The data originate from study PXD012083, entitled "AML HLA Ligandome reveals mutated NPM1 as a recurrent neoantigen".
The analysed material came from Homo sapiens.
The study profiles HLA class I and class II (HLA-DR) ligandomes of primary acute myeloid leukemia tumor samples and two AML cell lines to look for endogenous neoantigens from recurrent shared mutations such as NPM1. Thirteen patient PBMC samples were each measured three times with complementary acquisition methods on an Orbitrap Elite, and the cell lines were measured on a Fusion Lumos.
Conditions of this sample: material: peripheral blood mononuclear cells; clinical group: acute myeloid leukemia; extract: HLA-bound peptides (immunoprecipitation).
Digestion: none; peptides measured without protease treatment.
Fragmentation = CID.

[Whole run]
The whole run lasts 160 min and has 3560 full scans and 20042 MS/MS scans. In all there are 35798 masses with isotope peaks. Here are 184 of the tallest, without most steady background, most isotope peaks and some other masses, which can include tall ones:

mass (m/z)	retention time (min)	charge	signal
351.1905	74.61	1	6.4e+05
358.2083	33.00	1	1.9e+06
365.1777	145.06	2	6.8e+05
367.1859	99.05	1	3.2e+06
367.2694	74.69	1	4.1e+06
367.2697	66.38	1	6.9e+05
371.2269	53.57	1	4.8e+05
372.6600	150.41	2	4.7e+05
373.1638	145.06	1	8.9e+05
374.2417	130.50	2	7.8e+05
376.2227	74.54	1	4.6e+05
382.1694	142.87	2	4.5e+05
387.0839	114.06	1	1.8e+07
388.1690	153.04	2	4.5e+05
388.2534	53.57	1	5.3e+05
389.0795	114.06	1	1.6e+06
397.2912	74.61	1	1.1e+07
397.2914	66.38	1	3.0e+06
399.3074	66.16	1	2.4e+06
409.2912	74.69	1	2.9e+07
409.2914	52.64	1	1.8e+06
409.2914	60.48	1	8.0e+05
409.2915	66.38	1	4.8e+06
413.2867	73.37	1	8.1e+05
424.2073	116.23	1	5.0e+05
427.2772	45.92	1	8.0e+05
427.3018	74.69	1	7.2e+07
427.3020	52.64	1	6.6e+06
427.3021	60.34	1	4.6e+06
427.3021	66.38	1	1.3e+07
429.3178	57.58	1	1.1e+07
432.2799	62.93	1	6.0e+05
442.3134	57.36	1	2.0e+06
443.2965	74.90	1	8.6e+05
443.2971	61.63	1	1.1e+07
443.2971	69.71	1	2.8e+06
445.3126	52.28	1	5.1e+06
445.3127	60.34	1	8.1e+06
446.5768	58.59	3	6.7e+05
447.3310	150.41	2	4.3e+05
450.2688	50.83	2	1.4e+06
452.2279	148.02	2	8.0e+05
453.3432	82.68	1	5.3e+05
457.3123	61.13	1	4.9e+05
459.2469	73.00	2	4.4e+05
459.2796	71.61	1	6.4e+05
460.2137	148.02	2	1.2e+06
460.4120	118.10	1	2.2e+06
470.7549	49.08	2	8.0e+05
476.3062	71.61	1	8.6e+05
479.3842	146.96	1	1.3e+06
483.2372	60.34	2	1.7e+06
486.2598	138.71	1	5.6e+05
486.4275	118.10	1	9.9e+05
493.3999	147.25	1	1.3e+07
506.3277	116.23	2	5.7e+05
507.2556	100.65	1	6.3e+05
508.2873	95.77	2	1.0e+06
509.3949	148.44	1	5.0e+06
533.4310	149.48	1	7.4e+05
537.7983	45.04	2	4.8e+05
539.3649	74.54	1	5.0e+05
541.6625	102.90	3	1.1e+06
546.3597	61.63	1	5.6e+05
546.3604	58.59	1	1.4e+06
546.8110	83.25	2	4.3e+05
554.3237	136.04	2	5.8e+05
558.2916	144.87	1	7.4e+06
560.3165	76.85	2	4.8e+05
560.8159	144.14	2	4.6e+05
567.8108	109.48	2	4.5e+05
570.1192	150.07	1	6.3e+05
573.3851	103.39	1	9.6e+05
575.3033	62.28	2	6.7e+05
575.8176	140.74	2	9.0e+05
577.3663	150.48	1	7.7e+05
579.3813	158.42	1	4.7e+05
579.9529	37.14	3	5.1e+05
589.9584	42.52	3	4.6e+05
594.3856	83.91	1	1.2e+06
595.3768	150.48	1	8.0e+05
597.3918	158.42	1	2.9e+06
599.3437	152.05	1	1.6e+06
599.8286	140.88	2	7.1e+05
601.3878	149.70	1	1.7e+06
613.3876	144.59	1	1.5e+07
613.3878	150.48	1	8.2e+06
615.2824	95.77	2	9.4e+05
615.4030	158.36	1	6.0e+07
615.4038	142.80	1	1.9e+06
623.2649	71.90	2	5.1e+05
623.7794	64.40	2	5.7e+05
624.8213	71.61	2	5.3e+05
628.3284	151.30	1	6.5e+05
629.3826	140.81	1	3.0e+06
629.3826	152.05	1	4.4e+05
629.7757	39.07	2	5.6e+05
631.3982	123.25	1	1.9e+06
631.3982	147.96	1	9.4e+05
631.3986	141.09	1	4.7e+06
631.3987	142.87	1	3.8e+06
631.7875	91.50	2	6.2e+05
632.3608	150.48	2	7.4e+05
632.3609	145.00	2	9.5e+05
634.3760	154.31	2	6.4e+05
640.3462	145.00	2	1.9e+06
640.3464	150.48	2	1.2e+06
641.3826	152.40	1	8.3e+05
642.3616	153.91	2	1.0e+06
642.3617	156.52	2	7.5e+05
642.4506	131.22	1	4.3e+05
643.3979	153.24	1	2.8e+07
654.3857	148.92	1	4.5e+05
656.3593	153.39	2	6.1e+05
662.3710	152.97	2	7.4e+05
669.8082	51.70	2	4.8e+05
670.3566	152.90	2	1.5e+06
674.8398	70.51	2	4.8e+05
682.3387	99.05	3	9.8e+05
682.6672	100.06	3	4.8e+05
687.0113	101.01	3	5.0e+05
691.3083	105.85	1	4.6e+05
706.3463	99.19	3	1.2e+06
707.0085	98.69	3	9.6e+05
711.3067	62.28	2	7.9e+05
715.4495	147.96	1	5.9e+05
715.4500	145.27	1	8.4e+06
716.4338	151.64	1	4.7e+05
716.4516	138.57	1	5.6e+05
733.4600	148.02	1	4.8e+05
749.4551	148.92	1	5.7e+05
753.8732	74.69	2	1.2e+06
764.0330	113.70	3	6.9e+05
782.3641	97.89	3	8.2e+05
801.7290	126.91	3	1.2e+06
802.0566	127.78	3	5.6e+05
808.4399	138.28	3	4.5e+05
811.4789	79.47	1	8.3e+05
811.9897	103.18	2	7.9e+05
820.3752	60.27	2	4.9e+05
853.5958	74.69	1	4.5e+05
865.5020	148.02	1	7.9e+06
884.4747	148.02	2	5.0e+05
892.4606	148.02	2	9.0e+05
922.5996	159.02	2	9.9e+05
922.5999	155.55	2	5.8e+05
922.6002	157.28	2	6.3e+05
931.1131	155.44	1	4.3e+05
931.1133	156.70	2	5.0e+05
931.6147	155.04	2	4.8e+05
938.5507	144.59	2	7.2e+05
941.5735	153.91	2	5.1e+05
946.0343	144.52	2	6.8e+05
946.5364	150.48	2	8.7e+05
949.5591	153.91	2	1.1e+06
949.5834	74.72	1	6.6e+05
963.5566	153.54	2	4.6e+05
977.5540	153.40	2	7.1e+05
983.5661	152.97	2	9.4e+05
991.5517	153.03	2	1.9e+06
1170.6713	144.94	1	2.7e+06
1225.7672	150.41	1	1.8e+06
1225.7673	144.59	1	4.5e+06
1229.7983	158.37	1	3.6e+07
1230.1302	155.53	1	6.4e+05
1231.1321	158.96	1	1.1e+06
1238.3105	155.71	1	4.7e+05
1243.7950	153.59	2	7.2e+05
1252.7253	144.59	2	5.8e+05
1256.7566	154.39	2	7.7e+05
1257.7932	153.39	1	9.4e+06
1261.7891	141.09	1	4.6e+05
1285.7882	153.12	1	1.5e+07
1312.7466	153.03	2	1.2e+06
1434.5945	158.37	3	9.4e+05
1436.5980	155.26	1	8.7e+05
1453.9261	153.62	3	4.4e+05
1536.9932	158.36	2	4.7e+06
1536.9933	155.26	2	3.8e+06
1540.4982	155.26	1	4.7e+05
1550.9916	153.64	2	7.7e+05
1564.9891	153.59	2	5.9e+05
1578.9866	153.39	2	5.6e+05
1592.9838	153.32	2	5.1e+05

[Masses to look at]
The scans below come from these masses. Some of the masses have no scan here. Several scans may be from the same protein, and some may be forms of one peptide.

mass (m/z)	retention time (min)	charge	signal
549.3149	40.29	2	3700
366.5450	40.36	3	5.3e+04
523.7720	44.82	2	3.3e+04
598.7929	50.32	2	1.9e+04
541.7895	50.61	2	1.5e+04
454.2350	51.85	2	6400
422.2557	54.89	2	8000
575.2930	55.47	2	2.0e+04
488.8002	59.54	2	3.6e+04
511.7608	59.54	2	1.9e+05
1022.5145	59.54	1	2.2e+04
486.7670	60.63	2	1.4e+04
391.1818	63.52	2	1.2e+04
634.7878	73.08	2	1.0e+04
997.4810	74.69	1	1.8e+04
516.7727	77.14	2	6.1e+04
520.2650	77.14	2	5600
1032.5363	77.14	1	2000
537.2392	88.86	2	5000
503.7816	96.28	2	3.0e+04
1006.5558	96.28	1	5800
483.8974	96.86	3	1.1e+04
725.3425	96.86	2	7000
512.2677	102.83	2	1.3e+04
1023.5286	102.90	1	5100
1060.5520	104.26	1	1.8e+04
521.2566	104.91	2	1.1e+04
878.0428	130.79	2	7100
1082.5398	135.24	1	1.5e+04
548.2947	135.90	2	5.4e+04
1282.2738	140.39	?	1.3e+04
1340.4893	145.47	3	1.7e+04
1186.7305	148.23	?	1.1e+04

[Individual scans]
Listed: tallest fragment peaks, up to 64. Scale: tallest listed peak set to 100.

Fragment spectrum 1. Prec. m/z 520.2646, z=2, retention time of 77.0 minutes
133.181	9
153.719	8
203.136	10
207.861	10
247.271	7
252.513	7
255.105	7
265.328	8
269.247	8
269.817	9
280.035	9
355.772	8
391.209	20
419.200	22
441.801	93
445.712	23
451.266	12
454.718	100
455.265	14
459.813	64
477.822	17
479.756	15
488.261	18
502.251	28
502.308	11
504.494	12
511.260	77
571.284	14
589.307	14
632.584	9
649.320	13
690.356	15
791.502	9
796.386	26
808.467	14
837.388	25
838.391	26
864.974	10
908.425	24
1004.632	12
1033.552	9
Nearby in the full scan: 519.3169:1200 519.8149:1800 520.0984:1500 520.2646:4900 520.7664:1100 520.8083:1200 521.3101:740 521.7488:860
Assignments: {"203.14": "y2+", "391.21": "b3+", "419.20": "b7++", "445.71": "b8-H2O++", "454.72": "b8++", "488.26": "b4+", "511.26": "parent-H2O++", "589.31": "b5+", "649.32": "y6+", "690.36": "b6+", "796.39": "y7+", "837.39": "b7+", "838.39": "b7+ 13C", "908.43": "b8+"}
Candidate: SRFPTTM[+15.9949]AL
P(correct): 99%
Not ruled out: none
From: Sarcoplasmic/endoplasmic reticulum calcium ATPase 3 (ATP2A3, Q93084)

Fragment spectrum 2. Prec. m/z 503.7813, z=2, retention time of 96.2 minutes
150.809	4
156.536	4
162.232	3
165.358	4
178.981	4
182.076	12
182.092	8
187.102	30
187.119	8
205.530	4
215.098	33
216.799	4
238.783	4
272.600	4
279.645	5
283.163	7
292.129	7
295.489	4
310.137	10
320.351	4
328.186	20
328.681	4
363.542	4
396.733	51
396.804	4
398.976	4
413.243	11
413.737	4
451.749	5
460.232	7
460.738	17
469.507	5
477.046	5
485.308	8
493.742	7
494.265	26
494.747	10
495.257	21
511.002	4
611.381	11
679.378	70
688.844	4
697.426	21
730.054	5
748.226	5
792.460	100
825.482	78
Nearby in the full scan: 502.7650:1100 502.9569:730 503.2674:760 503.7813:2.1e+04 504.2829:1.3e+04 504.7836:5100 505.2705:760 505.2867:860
Assignments: {"292.13": "y2-H2O+", "310.14": "y2+", "328.19": "b3+", "396.73": "y7++", "413.24": "b8++", "494.27": "y4+", "679.38": "y6+", "697.43": "b7+", "792.46": "y7+", "825.48": "b8+"}
Candidate: DVIGKALQY
P(correct): 99%
Not ruled out: none
From: Dihydropyrimidine dehydrogenase [NADP(+)] (DPYD, Q12882)

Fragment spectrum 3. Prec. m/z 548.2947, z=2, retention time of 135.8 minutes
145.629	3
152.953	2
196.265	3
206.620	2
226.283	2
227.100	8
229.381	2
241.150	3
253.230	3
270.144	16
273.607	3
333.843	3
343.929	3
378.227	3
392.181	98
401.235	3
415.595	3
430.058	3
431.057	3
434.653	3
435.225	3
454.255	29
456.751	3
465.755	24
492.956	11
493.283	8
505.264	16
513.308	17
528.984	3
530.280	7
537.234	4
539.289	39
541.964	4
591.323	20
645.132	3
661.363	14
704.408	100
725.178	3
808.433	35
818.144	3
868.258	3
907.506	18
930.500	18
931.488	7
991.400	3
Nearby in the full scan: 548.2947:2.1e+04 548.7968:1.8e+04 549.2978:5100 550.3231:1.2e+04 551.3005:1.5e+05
Assignments: {"227.10": "internal PE", "270.14": "b3-H2O+", "392.18": "y3+", "401.24": "b7++", "435.23": "b4+", "454.26": "y7++", "456.75": "b8-H2O++", "465.76": "b8++", "505.26": "y4+", "539.29": "parent-H2O++", "591.32": "b5+", "661.36": "y5+", "704.41": "b6+", "808.43": "y6+", "907.51": "y7+", "930.50": "b8+"}
Candidate: STVFRIPEF
P(correct): 99%
Not ruled out: none
From: Lipopolysaccharide-responsive and beige-like anchor protein (LRBA, P50851)

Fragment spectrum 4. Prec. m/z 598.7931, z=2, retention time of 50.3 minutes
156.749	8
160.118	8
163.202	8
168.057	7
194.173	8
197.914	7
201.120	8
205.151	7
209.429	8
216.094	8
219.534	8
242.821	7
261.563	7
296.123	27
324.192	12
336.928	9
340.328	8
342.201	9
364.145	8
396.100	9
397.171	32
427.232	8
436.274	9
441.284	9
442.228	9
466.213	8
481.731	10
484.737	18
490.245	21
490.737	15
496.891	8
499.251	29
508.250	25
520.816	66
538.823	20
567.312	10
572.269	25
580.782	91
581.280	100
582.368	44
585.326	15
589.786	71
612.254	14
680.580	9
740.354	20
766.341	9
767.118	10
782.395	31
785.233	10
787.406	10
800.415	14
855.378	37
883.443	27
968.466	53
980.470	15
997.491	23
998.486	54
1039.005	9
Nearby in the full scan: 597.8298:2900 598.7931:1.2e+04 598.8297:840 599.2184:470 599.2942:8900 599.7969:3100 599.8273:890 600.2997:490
Assignments: {"201.12": "a2+", "296.12": "y2+", "324.19": "b3-H2O+", "342.20": "b3+", "397.17": "y3+", "442.23": "b8-H2O++", "484.74": "y8++", "499.25": "b9-H2O++", "508.25": "b9++", "567.31": "b5-H2O+", "585.33": "b5+", "589.79": "parent-H2O++", "612.25": "y5+", "740.35": "y6+", "782.40": "b7-H2O+", "800.42": "b7+", "855.38": "y7+", "883.44": "b8-H2O+", "968.47": "y8+", "997.49": "b9-H2O+", "998.49": "b9-NH3+"}
Candidate: EVLDKSQTNY
P(correct): 99%
Not ruled out: none
From: EF-hand domain-containing family member C2 (EFHC2, Q5JST6)

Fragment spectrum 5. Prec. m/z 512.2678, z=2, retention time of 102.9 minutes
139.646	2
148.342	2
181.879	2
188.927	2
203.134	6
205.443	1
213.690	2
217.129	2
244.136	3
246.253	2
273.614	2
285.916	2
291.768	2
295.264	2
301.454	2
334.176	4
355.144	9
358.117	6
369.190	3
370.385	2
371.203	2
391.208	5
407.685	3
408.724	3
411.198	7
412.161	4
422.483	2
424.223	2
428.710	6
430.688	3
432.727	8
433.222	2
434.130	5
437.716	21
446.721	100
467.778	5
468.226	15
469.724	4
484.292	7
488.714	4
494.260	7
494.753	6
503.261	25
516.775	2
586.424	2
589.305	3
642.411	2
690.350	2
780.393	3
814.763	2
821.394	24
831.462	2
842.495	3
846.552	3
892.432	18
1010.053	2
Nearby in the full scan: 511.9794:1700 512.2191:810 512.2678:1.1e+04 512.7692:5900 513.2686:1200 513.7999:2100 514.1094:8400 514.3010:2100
Against scan 1, the neutral mass is about 15.99 Da lighter. The peaks in common include that scan's b3+, b5+, b6+ and y2+. Shifted by that mass, divided by the ion's charge: scan 1's b7+ to 821.39, b7++ to 411.20, b8+ to 892.43, b8++ to 446.72, y7+ to 780.39.
Assignments: {"203.13": "y2+", "244.14": "b2+", "334.18": "y3+", "391.21": "b3+", "411.20": "b7++", "437.72": "b8-H2O++", "446.72": "b8++", "503.26": "parent-H2O++", "589.31": "b5+", "690.35": "b6+", "780.39": "y7+", "821.39": "b7+", "892.43": "b8+"}
Candidate: SRFPTTMAL
P(correct): 99%
Not ruled out: none
From: Sarcoplasmic/endoplasmic reticulum calcium ATPase 3 (ATP2A3, Q93084)

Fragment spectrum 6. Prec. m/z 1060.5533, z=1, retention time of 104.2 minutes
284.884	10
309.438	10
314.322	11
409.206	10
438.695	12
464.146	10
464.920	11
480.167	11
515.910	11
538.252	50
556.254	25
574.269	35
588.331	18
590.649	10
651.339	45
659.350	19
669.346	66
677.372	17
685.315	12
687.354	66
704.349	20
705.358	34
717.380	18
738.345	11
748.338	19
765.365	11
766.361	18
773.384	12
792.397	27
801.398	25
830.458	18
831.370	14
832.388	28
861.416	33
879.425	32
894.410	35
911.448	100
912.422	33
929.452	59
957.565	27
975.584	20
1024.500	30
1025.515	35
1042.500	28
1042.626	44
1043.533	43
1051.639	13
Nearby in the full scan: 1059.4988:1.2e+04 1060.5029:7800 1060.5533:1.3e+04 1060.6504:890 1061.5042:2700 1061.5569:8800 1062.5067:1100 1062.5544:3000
Assignments: {"556.25": "b5-H2O+", "574.27": "b5+", "588.33": "y5+", "669.35": "b6-H2O+", "687.35": "b6+", "717.38": "y6+", "801.40": "b7+", "830.46": "y7+", "911.45": "b8-H2O+", "912.42": "b8-NH3+", "929.45": "b8+", "1043.53": "parent-NH3+"}
Candidate: ETIETINQL
P(correct): 99%
Not ruled out: none
From: SWI/SNF-related matrix-associated actin-dependent regulator of chromatin subfamily D member 1 (SMARCD1, Q96GM5)

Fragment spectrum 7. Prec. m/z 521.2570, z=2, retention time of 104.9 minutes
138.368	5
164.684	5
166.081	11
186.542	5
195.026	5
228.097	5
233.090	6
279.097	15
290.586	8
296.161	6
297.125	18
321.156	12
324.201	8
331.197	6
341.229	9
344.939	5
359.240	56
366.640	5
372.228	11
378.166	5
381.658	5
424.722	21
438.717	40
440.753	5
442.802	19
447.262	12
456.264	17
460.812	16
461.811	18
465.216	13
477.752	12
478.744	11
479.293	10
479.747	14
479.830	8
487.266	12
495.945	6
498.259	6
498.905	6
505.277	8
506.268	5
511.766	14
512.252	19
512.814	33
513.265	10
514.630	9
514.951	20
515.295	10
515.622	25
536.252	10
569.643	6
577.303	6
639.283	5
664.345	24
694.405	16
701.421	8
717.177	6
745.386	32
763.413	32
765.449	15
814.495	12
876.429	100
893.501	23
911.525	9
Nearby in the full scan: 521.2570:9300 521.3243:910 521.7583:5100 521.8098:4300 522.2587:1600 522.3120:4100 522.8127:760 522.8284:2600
Assignments: {"279.10": "b2+", "297.13": "y2+", "378.17": "b3+", "438.72": "b8++", "465.22": "y4+", "506.27": "b4+", "512.25": "parent-H2O++", "536.25": "y5+", "577.30": "b5+", "664.35": "y6+", "745.39": "b7+", "763.41": "y7+", "876.43": "b8+"}
Candidate: YDVKAPAMF
P(correct): 99%
Not ruled out: none
From: Small ribosomal subunit protein eS1 (RPS3A, P61247)

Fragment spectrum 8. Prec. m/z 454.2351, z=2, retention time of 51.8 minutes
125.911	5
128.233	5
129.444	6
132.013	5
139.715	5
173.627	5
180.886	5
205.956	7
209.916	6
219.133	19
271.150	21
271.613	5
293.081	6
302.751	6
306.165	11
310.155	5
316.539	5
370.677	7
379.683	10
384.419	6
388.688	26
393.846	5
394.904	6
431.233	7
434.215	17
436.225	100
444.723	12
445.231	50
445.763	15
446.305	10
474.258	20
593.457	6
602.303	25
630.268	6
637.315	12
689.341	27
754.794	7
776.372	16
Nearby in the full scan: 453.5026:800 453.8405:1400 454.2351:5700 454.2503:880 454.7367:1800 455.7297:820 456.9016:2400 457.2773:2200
Assignments: {"219.13": "y2+", "271.15": "b2+", "306.17": "y3+", "379.68": "b7-H2O++", "388.69": "b7++", "434.22": "b3+", "445.23": "parent-H2O++", "474.26": "y5+", "602.30": "b5+", "637.32": "y6+", "689.34": "b6+", "776.37": "b7+"}
Candidate: NRYPASSL
P(correct): 99%
Not ruled out: none
From: Transmembrane protein 59 (TMEM59, Q9BXS4)

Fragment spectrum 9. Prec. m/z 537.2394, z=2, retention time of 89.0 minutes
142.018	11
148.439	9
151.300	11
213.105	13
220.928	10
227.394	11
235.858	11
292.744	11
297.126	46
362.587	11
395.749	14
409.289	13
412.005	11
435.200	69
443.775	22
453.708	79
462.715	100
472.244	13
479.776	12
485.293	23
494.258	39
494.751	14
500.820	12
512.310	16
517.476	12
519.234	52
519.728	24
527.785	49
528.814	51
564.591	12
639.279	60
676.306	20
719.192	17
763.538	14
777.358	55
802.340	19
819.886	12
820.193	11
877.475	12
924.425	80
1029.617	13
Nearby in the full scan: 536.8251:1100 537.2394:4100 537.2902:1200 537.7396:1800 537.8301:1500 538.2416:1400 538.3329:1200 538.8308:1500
Assignments: {"297.13": "y2+", "435.20": "b3+", "453.71": "b8-H2O++", "462.72": "b8++", "639.28": "y6+", "676.31": "b6+", "777.36": "b7+", "802.34": "y7+", "924.43": "b8+"}
Candidate: DRYPGSTFM
P(correct): 99%
Not ruled out: none
From: ATP-citrate synthase (ACLY, P53396)

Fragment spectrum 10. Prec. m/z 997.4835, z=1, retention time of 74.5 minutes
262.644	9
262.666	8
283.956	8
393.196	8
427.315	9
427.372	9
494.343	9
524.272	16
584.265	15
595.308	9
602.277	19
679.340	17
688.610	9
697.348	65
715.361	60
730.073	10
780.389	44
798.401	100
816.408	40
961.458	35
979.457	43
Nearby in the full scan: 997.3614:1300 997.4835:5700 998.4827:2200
Assignments: {"524.27": "y4+", "584.27": "b6-H2O+", "595.31": "y5+", "602.28": "b6+", "697.35": "b7-H2O+", "715.36": "b7+", "798.40": "b8-H2O+", "816.41": "b8+"}
Candidate: ETTAAQLTY
P(correct): 99%
Not ruled out: none
From: Ubiquitin carboxyl-terminal hydrolase MINDY-1 (MINDY1, Q8N5J2)

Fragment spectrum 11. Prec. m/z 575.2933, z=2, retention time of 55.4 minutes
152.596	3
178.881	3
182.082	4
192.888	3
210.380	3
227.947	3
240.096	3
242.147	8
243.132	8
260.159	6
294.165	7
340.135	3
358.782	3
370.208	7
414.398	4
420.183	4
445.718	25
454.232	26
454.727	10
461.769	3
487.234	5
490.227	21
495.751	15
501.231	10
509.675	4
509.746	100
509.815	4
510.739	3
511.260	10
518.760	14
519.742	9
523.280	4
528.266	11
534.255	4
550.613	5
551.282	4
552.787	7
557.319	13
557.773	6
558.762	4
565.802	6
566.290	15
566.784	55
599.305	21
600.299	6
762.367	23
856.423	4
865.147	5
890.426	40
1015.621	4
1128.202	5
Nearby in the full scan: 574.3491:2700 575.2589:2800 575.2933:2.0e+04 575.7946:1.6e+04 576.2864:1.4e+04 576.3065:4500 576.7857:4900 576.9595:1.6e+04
Assignments: {"242.15": "y2-H2O+", "243.13": "y2-NH3+", "260.16": "y2+", "294.17": "b2+", "370.21": "y3-H2O+", "445.72": "b7++", "501.23": "b8-NH3++", "509.75": "b8++", "528.27": "b4+", "534.26": "y4-NH3+", "551.28": "y4+", "566.29": "parent-H2O++", "566.78": "parent-NH3++", "599.31": "b5+", "762.37": "b6+", "856.42": "y7+", "890.43": "b7+"}
Candidate: HRYAAYQQL
P(correct): 99%
Not ruled out: none
From: Sulfiredoxin-1 (SRXN1, Q9BYN0)

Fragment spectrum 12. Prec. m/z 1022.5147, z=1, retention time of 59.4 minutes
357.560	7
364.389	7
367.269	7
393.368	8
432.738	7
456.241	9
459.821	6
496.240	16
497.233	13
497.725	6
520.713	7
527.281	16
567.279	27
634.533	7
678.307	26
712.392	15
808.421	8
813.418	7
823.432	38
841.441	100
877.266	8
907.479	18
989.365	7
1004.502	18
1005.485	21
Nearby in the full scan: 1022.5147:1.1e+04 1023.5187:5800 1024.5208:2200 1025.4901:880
Assignments: {"456.24": "b4+", "496.24": "y4+", "527.28": "b5+", "567.28": "y5+", "678.31": "y6-NH3+", "712.39": "b7+", "808.42": "y7+", "823.43": "b8-H2O+", "841.44": "b8+", "907.48": "y8+", "1004.50": "parent-H2O+", "1005.49": "parent-NH3+"}
Candidate: DVIQAGKEY
P(correct): 99%
Not ruled out: none
From: DnaJ homolog subfamily C member 8 (DNAJC8, O75937)

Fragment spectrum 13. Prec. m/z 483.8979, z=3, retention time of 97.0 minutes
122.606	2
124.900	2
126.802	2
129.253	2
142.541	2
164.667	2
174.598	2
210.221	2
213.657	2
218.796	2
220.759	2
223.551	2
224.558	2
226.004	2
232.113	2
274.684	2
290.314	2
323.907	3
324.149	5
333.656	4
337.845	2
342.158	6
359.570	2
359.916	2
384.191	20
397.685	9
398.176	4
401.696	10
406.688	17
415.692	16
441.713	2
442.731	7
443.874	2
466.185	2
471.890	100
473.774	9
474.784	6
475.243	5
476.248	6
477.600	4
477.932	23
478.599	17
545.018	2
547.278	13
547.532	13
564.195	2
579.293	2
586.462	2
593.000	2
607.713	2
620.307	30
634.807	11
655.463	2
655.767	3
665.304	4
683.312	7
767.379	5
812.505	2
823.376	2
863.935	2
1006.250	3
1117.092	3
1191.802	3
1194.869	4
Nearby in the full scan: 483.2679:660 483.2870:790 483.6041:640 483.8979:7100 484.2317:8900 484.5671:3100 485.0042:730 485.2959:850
Assignments: {"342.16": "b7++", "384.19": "y5++", "406.69": "b8-H2O++", "415.69": "b8++", "620.31": "y4+", "634.81": "b11++", "665.30": "b7-H2O+", "683.31": "b7+", "767.38": "y5+"}
Candidate: NVHSGSTFFKYY
P(correct): 90%
Not ruled out: none
From: Inter-alpha-trypsin inhibitor heavy chain H4 (ITIH4, Q14624)

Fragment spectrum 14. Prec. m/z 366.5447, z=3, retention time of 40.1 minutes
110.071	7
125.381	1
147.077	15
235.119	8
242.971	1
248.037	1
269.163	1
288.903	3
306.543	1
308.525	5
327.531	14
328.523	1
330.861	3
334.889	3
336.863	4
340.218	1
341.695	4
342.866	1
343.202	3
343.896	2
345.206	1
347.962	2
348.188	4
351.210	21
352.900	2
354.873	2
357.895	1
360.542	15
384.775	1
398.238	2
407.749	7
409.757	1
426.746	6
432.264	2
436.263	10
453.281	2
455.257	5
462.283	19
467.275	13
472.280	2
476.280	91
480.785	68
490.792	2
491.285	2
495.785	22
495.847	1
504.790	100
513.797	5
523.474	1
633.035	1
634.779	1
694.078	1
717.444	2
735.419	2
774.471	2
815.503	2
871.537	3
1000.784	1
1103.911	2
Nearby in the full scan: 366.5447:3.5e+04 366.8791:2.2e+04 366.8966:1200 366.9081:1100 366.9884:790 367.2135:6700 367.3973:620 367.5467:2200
Assignments: {"110.07": "H immonium", "147.08": "y2+", "235.12": "b2+", "341.70": "b5++", "345.21": "b3-H2O+", "360.54": "parent-H2O+++", "398.24": "b6++", "426.75": "b7++", "432.26": "y8++", "467.28": "b8-H2O++", "476.28": "b8++", "480.79": "y9++", "495.79": "b9-H2O++", "504.79": "b9++", "735.42": "y7+"}
Candidate: HPKYRIGVGA
P(correct): 99%
Not ruled out: none
From: Core histone macro-H2A.1 (MACROH2A1, O75367)

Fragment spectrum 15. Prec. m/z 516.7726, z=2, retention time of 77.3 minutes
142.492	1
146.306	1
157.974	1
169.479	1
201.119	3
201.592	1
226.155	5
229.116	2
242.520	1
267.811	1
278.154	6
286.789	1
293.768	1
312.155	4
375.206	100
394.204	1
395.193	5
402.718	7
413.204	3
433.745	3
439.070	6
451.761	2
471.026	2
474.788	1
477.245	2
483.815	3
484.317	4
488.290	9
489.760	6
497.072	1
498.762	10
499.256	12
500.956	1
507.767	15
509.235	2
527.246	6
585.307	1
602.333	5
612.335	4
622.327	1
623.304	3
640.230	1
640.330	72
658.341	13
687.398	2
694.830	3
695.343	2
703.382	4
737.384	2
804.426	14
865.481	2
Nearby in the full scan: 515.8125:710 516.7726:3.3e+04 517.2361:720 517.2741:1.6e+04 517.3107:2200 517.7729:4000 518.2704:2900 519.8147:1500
Assignments: {"226.16": "internal PK", "229.12": "b2+", "278.15": "y2+", "312.16": "b3-H2O+", "375.21": "y3+", "394.20": "y7-NH3++", "402.72": "y7++", "413.20": "b4-H2O+", "488.29": "y4+", "507.77": "parent-H2O++", "527.25": "b5-H2O+", "585.31": "y5-NH3+", "602.33": "y5+", "640.33": "b6-H2O+", "658.34": "b6+", "703.38": "y6+", "737.38": "b7-H2O+", "804.43": "y7+", "865.48": "b8-H2O+"}
Candidate: EVTTNIPKM
P(correct): 99%
Not ruled out: none
From: Volume-regulated anion channel subunit LRRC8D (LRRC8D, Q7L1W4)

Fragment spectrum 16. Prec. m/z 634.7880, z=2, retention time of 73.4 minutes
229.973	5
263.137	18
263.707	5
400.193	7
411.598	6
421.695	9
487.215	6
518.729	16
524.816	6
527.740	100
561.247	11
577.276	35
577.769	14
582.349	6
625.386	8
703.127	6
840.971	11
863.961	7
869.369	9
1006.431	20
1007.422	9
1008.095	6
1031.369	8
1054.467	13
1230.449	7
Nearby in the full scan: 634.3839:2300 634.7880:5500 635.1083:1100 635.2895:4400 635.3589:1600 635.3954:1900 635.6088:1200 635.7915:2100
Assignments: {"263.14": "y2+", "400.19": "y3+", "421.70": "y7++", "518.73": "y9-H2O++", "527.74": "y9++", "577.28": "y10++", "869.37": "b8+", "1006.43": "b9+", "1054.47": "y9+"}
Candidate: DVPDHAAYHPF
P(correct): 99%
Not ruled out: none
From: Inter-alpha-trypsin inhibitor heavy chain H4 (ITIH4, Q14624)

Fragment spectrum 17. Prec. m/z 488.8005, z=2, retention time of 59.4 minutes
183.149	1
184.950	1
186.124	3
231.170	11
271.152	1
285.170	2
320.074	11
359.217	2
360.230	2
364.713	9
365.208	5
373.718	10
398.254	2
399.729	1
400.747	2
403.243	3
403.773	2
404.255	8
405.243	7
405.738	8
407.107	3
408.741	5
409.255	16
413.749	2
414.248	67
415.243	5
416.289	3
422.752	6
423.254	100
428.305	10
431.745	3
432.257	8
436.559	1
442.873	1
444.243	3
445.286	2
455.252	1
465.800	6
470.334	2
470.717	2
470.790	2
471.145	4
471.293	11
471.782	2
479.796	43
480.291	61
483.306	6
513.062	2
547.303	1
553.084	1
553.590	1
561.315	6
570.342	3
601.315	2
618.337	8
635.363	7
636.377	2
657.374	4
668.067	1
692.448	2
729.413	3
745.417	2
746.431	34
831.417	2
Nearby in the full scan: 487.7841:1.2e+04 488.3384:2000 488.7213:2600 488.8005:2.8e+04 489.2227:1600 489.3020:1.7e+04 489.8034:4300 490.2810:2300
Assignments: {"186.12": "internal GK", "231.17": "y2+", "285.17": "b2+", "364.71": "b6-H2O++", "365.21": "b6-NH3++", "373.72": "b6++", "398.25": "b3+", "414.25": "b7-H2O++", "416.29": "y4+", "423.25": "b7++", "479.80": "parent-H2O++", "480.29": "parent-NH3++", "561.32": "b4+", "601.32": "b5-NH3+", "618.34": "b5+", "746.43": "b6+"}
Candidate: QRLYGKVL
P(correct): 99%
Not ruled out: none
From: Polypyrimidine tract-binding protein 3 (PTBP3, O95758)

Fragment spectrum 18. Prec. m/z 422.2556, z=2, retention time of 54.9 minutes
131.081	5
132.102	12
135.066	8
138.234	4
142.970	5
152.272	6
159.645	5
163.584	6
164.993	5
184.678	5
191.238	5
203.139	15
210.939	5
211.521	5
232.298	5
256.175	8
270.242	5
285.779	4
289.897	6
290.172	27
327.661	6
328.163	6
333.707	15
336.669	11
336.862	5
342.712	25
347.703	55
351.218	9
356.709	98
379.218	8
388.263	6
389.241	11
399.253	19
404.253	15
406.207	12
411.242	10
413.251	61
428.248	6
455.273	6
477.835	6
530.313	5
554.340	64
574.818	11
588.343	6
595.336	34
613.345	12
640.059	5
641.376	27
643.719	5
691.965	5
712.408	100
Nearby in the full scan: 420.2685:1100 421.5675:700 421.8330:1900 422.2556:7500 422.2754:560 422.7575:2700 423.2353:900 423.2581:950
Assignments: {"132.10": "y1+", "203.14": "y2+", "256.18": "b2+", "290.17": "y3+", "347.70": "b8-H2O++", "356.71": "b8++", "389.24": "y4+", "413.25": "parent-H2O++", "455.27": "b5+", "554.34": "b6+", "588.34": "y7+", "641.38": "b7+", "712.41": "b8+"}
Candidate: VRAGAVSAL
P(correct): 70%
Not ruled out: RLGQVSAL, probability 25%
Different peptides fit this precursor.
From: Coatomer subunit gamma-1 (COPG1, Q9Y678), if the peptide is right

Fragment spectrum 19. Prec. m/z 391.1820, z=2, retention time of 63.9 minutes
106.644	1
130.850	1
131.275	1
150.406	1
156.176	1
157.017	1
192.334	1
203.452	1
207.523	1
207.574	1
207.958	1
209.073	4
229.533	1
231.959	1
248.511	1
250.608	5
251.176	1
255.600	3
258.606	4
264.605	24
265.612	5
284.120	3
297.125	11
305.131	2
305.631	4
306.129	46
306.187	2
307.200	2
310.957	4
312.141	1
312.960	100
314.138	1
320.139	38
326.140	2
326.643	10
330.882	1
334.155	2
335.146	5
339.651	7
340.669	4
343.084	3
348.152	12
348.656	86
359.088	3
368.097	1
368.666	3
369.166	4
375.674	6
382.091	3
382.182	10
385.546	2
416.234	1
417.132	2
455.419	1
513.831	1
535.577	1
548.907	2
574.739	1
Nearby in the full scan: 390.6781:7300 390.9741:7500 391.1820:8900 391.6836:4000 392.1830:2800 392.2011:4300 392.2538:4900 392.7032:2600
Assignments: none made
Candidate: unidentified

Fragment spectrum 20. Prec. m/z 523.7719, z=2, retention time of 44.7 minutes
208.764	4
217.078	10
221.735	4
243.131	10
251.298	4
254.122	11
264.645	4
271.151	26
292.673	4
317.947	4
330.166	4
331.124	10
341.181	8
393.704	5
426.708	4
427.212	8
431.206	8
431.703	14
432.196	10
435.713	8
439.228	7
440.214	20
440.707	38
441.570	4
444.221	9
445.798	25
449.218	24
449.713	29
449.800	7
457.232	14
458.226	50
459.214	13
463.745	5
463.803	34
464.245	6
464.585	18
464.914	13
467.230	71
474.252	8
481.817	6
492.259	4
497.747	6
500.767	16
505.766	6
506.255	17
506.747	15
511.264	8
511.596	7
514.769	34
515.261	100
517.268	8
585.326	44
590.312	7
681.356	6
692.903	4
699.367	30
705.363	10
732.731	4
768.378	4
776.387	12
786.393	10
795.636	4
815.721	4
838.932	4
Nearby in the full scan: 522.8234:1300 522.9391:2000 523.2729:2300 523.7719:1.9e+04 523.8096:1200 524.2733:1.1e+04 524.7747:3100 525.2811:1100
Assignments: {"243.13": "y2-H2O+", "254.12": "b2-NH3+", "271.15": "b2+", "330.17": "y3-H2O+", "331.12": "internal NSE", "341.18": "b5-H2O++", "393.70": "b6++", "439.23": "b3-H2O+", "449.22": "b7-H2O++", "449.71": "b7-NH3++", "457.23": "b3+", "458.23": "b7++", "514.77": "parent-H2O++", "515.26": "parent-NH3++", "585.33": "b4+", "590.31": "y5+", "681.36": "b5-H2O+", "699.37": "b5+", "768.38": "b6-H2O+", "776.39": "y6+", "786.39": "b6+"}
Candidate: NRWKNSEL
P(correct): 99%
Not ruled out: none
From: Lipopolysaccharide-responsive and beige-like anchor protein (LRBA, P50851)

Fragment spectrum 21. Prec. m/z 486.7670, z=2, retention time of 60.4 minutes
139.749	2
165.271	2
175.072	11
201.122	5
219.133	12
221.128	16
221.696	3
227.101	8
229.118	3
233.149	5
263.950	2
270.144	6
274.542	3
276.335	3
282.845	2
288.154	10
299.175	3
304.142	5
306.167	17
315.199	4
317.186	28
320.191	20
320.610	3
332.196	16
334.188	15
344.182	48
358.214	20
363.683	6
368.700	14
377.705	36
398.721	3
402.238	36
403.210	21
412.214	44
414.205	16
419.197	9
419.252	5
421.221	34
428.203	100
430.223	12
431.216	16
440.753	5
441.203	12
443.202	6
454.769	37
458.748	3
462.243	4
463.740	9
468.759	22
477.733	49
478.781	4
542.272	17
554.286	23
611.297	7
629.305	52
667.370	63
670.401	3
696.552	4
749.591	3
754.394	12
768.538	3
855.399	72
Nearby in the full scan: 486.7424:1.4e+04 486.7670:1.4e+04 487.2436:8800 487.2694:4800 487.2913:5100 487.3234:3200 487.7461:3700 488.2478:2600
Assignments: {"201.12": "y2-H2O+", "219.13": "y2+", "288.15": "y3-H2O+", "304.14": "b2+", "306.17": "y3+", "334.19": "b5++", "368.70": "b6-H2O++", "377.71": "b6++", "412.21": "b7-H2O++", "419.25": "y4+", "421.22": "b7++", "441.20": "b3+", "454.77": "parent-CH4SO++", "554.29": "b4+", "667.37": "b5+", "754.39": "b6+"}
Candidate: M[+15.9949]RHLISSL
P(correct): 99%
Not ruled out: none
From: E3 ubiquitin-protein ligase BRE1B (RNF40, O75150) (or a close relative)

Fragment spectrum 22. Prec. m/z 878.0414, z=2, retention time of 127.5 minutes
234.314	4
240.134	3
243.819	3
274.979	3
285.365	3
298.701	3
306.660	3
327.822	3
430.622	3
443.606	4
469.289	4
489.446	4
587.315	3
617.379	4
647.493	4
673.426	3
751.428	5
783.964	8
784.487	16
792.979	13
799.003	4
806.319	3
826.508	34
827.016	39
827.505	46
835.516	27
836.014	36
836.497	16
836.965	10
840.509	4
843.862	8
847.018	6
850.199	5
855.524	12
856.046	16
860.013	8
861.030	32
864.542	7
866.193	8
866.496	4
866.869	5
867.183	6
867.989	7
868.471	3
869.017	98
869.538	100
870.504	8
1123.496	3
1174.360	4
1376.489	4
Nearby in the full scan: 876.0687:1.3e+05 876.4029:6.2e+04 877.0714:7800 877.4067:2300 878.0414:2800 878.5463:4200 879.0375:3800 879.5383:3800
Assignments: none made
Candidate: no peptide assigned

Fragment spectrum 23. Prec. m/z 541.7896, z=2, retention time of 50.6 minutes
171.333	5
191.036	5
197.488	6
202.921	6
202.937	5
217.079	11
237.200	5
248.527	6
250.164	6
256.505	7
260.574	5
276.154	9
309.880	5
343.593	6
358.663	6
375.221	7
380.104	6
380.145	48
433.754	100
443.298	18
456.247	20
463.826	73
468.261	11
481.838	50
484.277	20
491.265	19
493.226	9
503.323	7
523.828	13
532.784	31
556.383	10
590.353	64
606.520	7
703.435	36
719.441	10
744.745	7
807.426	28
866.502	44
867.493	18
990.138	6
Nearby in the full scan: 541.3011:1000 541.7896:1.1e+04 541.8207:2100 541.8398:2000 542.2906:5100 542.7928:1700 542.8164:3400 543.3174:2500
Assignments: {"217.08": "b2+", "276.15": "y2+", "375.22": "y3+", "380.15": "b3+", "433.75": "y7++", "443.30": "internal SKVK", "468.26": "b8++", "491.27": "y8++", "493.23": "b4+", "503.32": "y4+", "532.78": "parent-H2O++", "590.35": "y5+", "703.44": "y6+", "807.43": "b7+", "866.50": "y7+"}
Candidate: TDYISKVKE
P(correct): 99%
Not ruled out: none
From: PRA1 family protein 3 (ARL6IP5, O75915)

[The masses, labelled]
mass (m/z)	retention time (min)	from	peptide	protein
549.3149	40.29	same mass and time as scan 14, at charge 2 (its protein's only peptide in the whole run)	HPKYRIGVGA	MACROH2A1 (rests on one peptide)
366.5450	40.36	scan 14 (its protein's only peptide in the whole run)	HPKYRIGVGA	MACROH2A1 (rests on one peptide)
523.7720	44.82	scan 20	NRWKNSEL	LRBA
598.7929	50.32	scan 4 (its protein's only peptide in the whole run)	EVLDKSQTNY	EFHC2 (rests on one peptide)
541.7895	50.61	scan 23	TDYISKVKE	ARL6IP5
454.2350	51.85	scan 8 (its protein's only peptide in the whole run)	NRYPASSL	TMEM59 (rests on one peptide)
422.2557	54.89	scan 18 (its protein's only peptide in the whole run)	VRAGAVSAL (uncertain)	COPG1, if the peptide is right (rests on one peptide)
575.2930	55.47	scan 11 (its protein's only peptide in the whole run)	HRYAAYQQL	SRXN1 (rests on one peptide)
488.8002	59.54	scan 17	QRLYGKVL	PTBP3
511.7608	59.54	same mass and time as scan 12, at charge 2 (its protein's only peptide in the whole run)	DVIQAGKEY	DNAJC8 (rests on one peptide)
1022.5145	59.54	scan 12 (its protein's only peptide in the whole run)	DVIQAGKEY	DNAJC8 (rests on one peptide)
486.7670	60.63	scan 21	M[+15.9949]RHLISSL	RNF40 (or a close relative)
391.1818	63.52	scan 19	unknown	-
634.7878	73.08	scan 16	DVPDHAAYHPF	ITIH4
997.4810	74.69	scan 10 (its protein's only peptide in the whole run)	ETTAAQLTY	MINDY1 (rests on one peptide)
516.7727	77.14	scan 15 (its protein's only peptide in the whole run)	EVTTNIPKM	LRRC8D (rests on one peptide)
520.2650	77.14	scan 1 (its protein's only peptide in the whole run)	SRFPTTM[+15.9949]AL	ATP2A3 (rests on one peptide)
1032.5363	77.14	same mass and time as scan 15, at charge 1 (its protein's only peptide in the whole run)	EVTTNIPKM	LRRC8D (rests on one peptide)
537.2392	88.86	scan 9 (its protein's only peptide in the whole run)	DRYPGSTFM	ACLY (rests on one peptide)
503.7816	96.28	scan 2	DVIGKALQY	DPYD
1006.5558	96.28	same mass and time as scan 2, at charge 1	DVIGKALQY	DPYD
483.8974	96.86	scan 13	NVHSGSTFFKYY	ITIH4
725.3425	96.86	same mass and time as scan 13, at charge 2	NVHSGSTFFKYY	ITIH4
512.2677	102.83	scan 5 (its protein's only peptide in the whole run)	SRFPTTMAL	ATP2A3 (rests on one peptide)
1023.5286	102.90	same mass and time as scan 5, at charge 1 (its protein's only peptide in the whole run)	SRFPTTMAL	ATP2A3 (rests on one peptide)
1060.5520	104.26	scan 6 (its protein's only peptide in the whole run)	ETIETINQL	SMARCD1 (rests on one peptide)
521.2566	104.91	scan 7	YDVKAPAMF	RPS3A
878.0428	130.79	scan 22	unknown	-
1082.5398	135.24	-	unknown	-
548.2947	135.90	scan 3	STVFRIPEF	LRBA
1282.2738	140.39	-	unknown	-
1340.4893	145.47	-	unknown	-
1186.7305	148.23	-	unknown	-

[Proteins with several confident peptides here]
- Scans 3 and 20: 2 peptides of Lipopolysaccharide-responsive and beige-like anchor protein (LRBA, P50851). These scans cover residues 309-316 and 1301-1309 of its 2863 residues.
- Scans 13 and 16: 2 peptides of Inter-alpha-trypsin inhibitor heavy chain H4 (ITIH4, Q14624). These scans cover residues 617-628 and 677-687 of its 930 residues.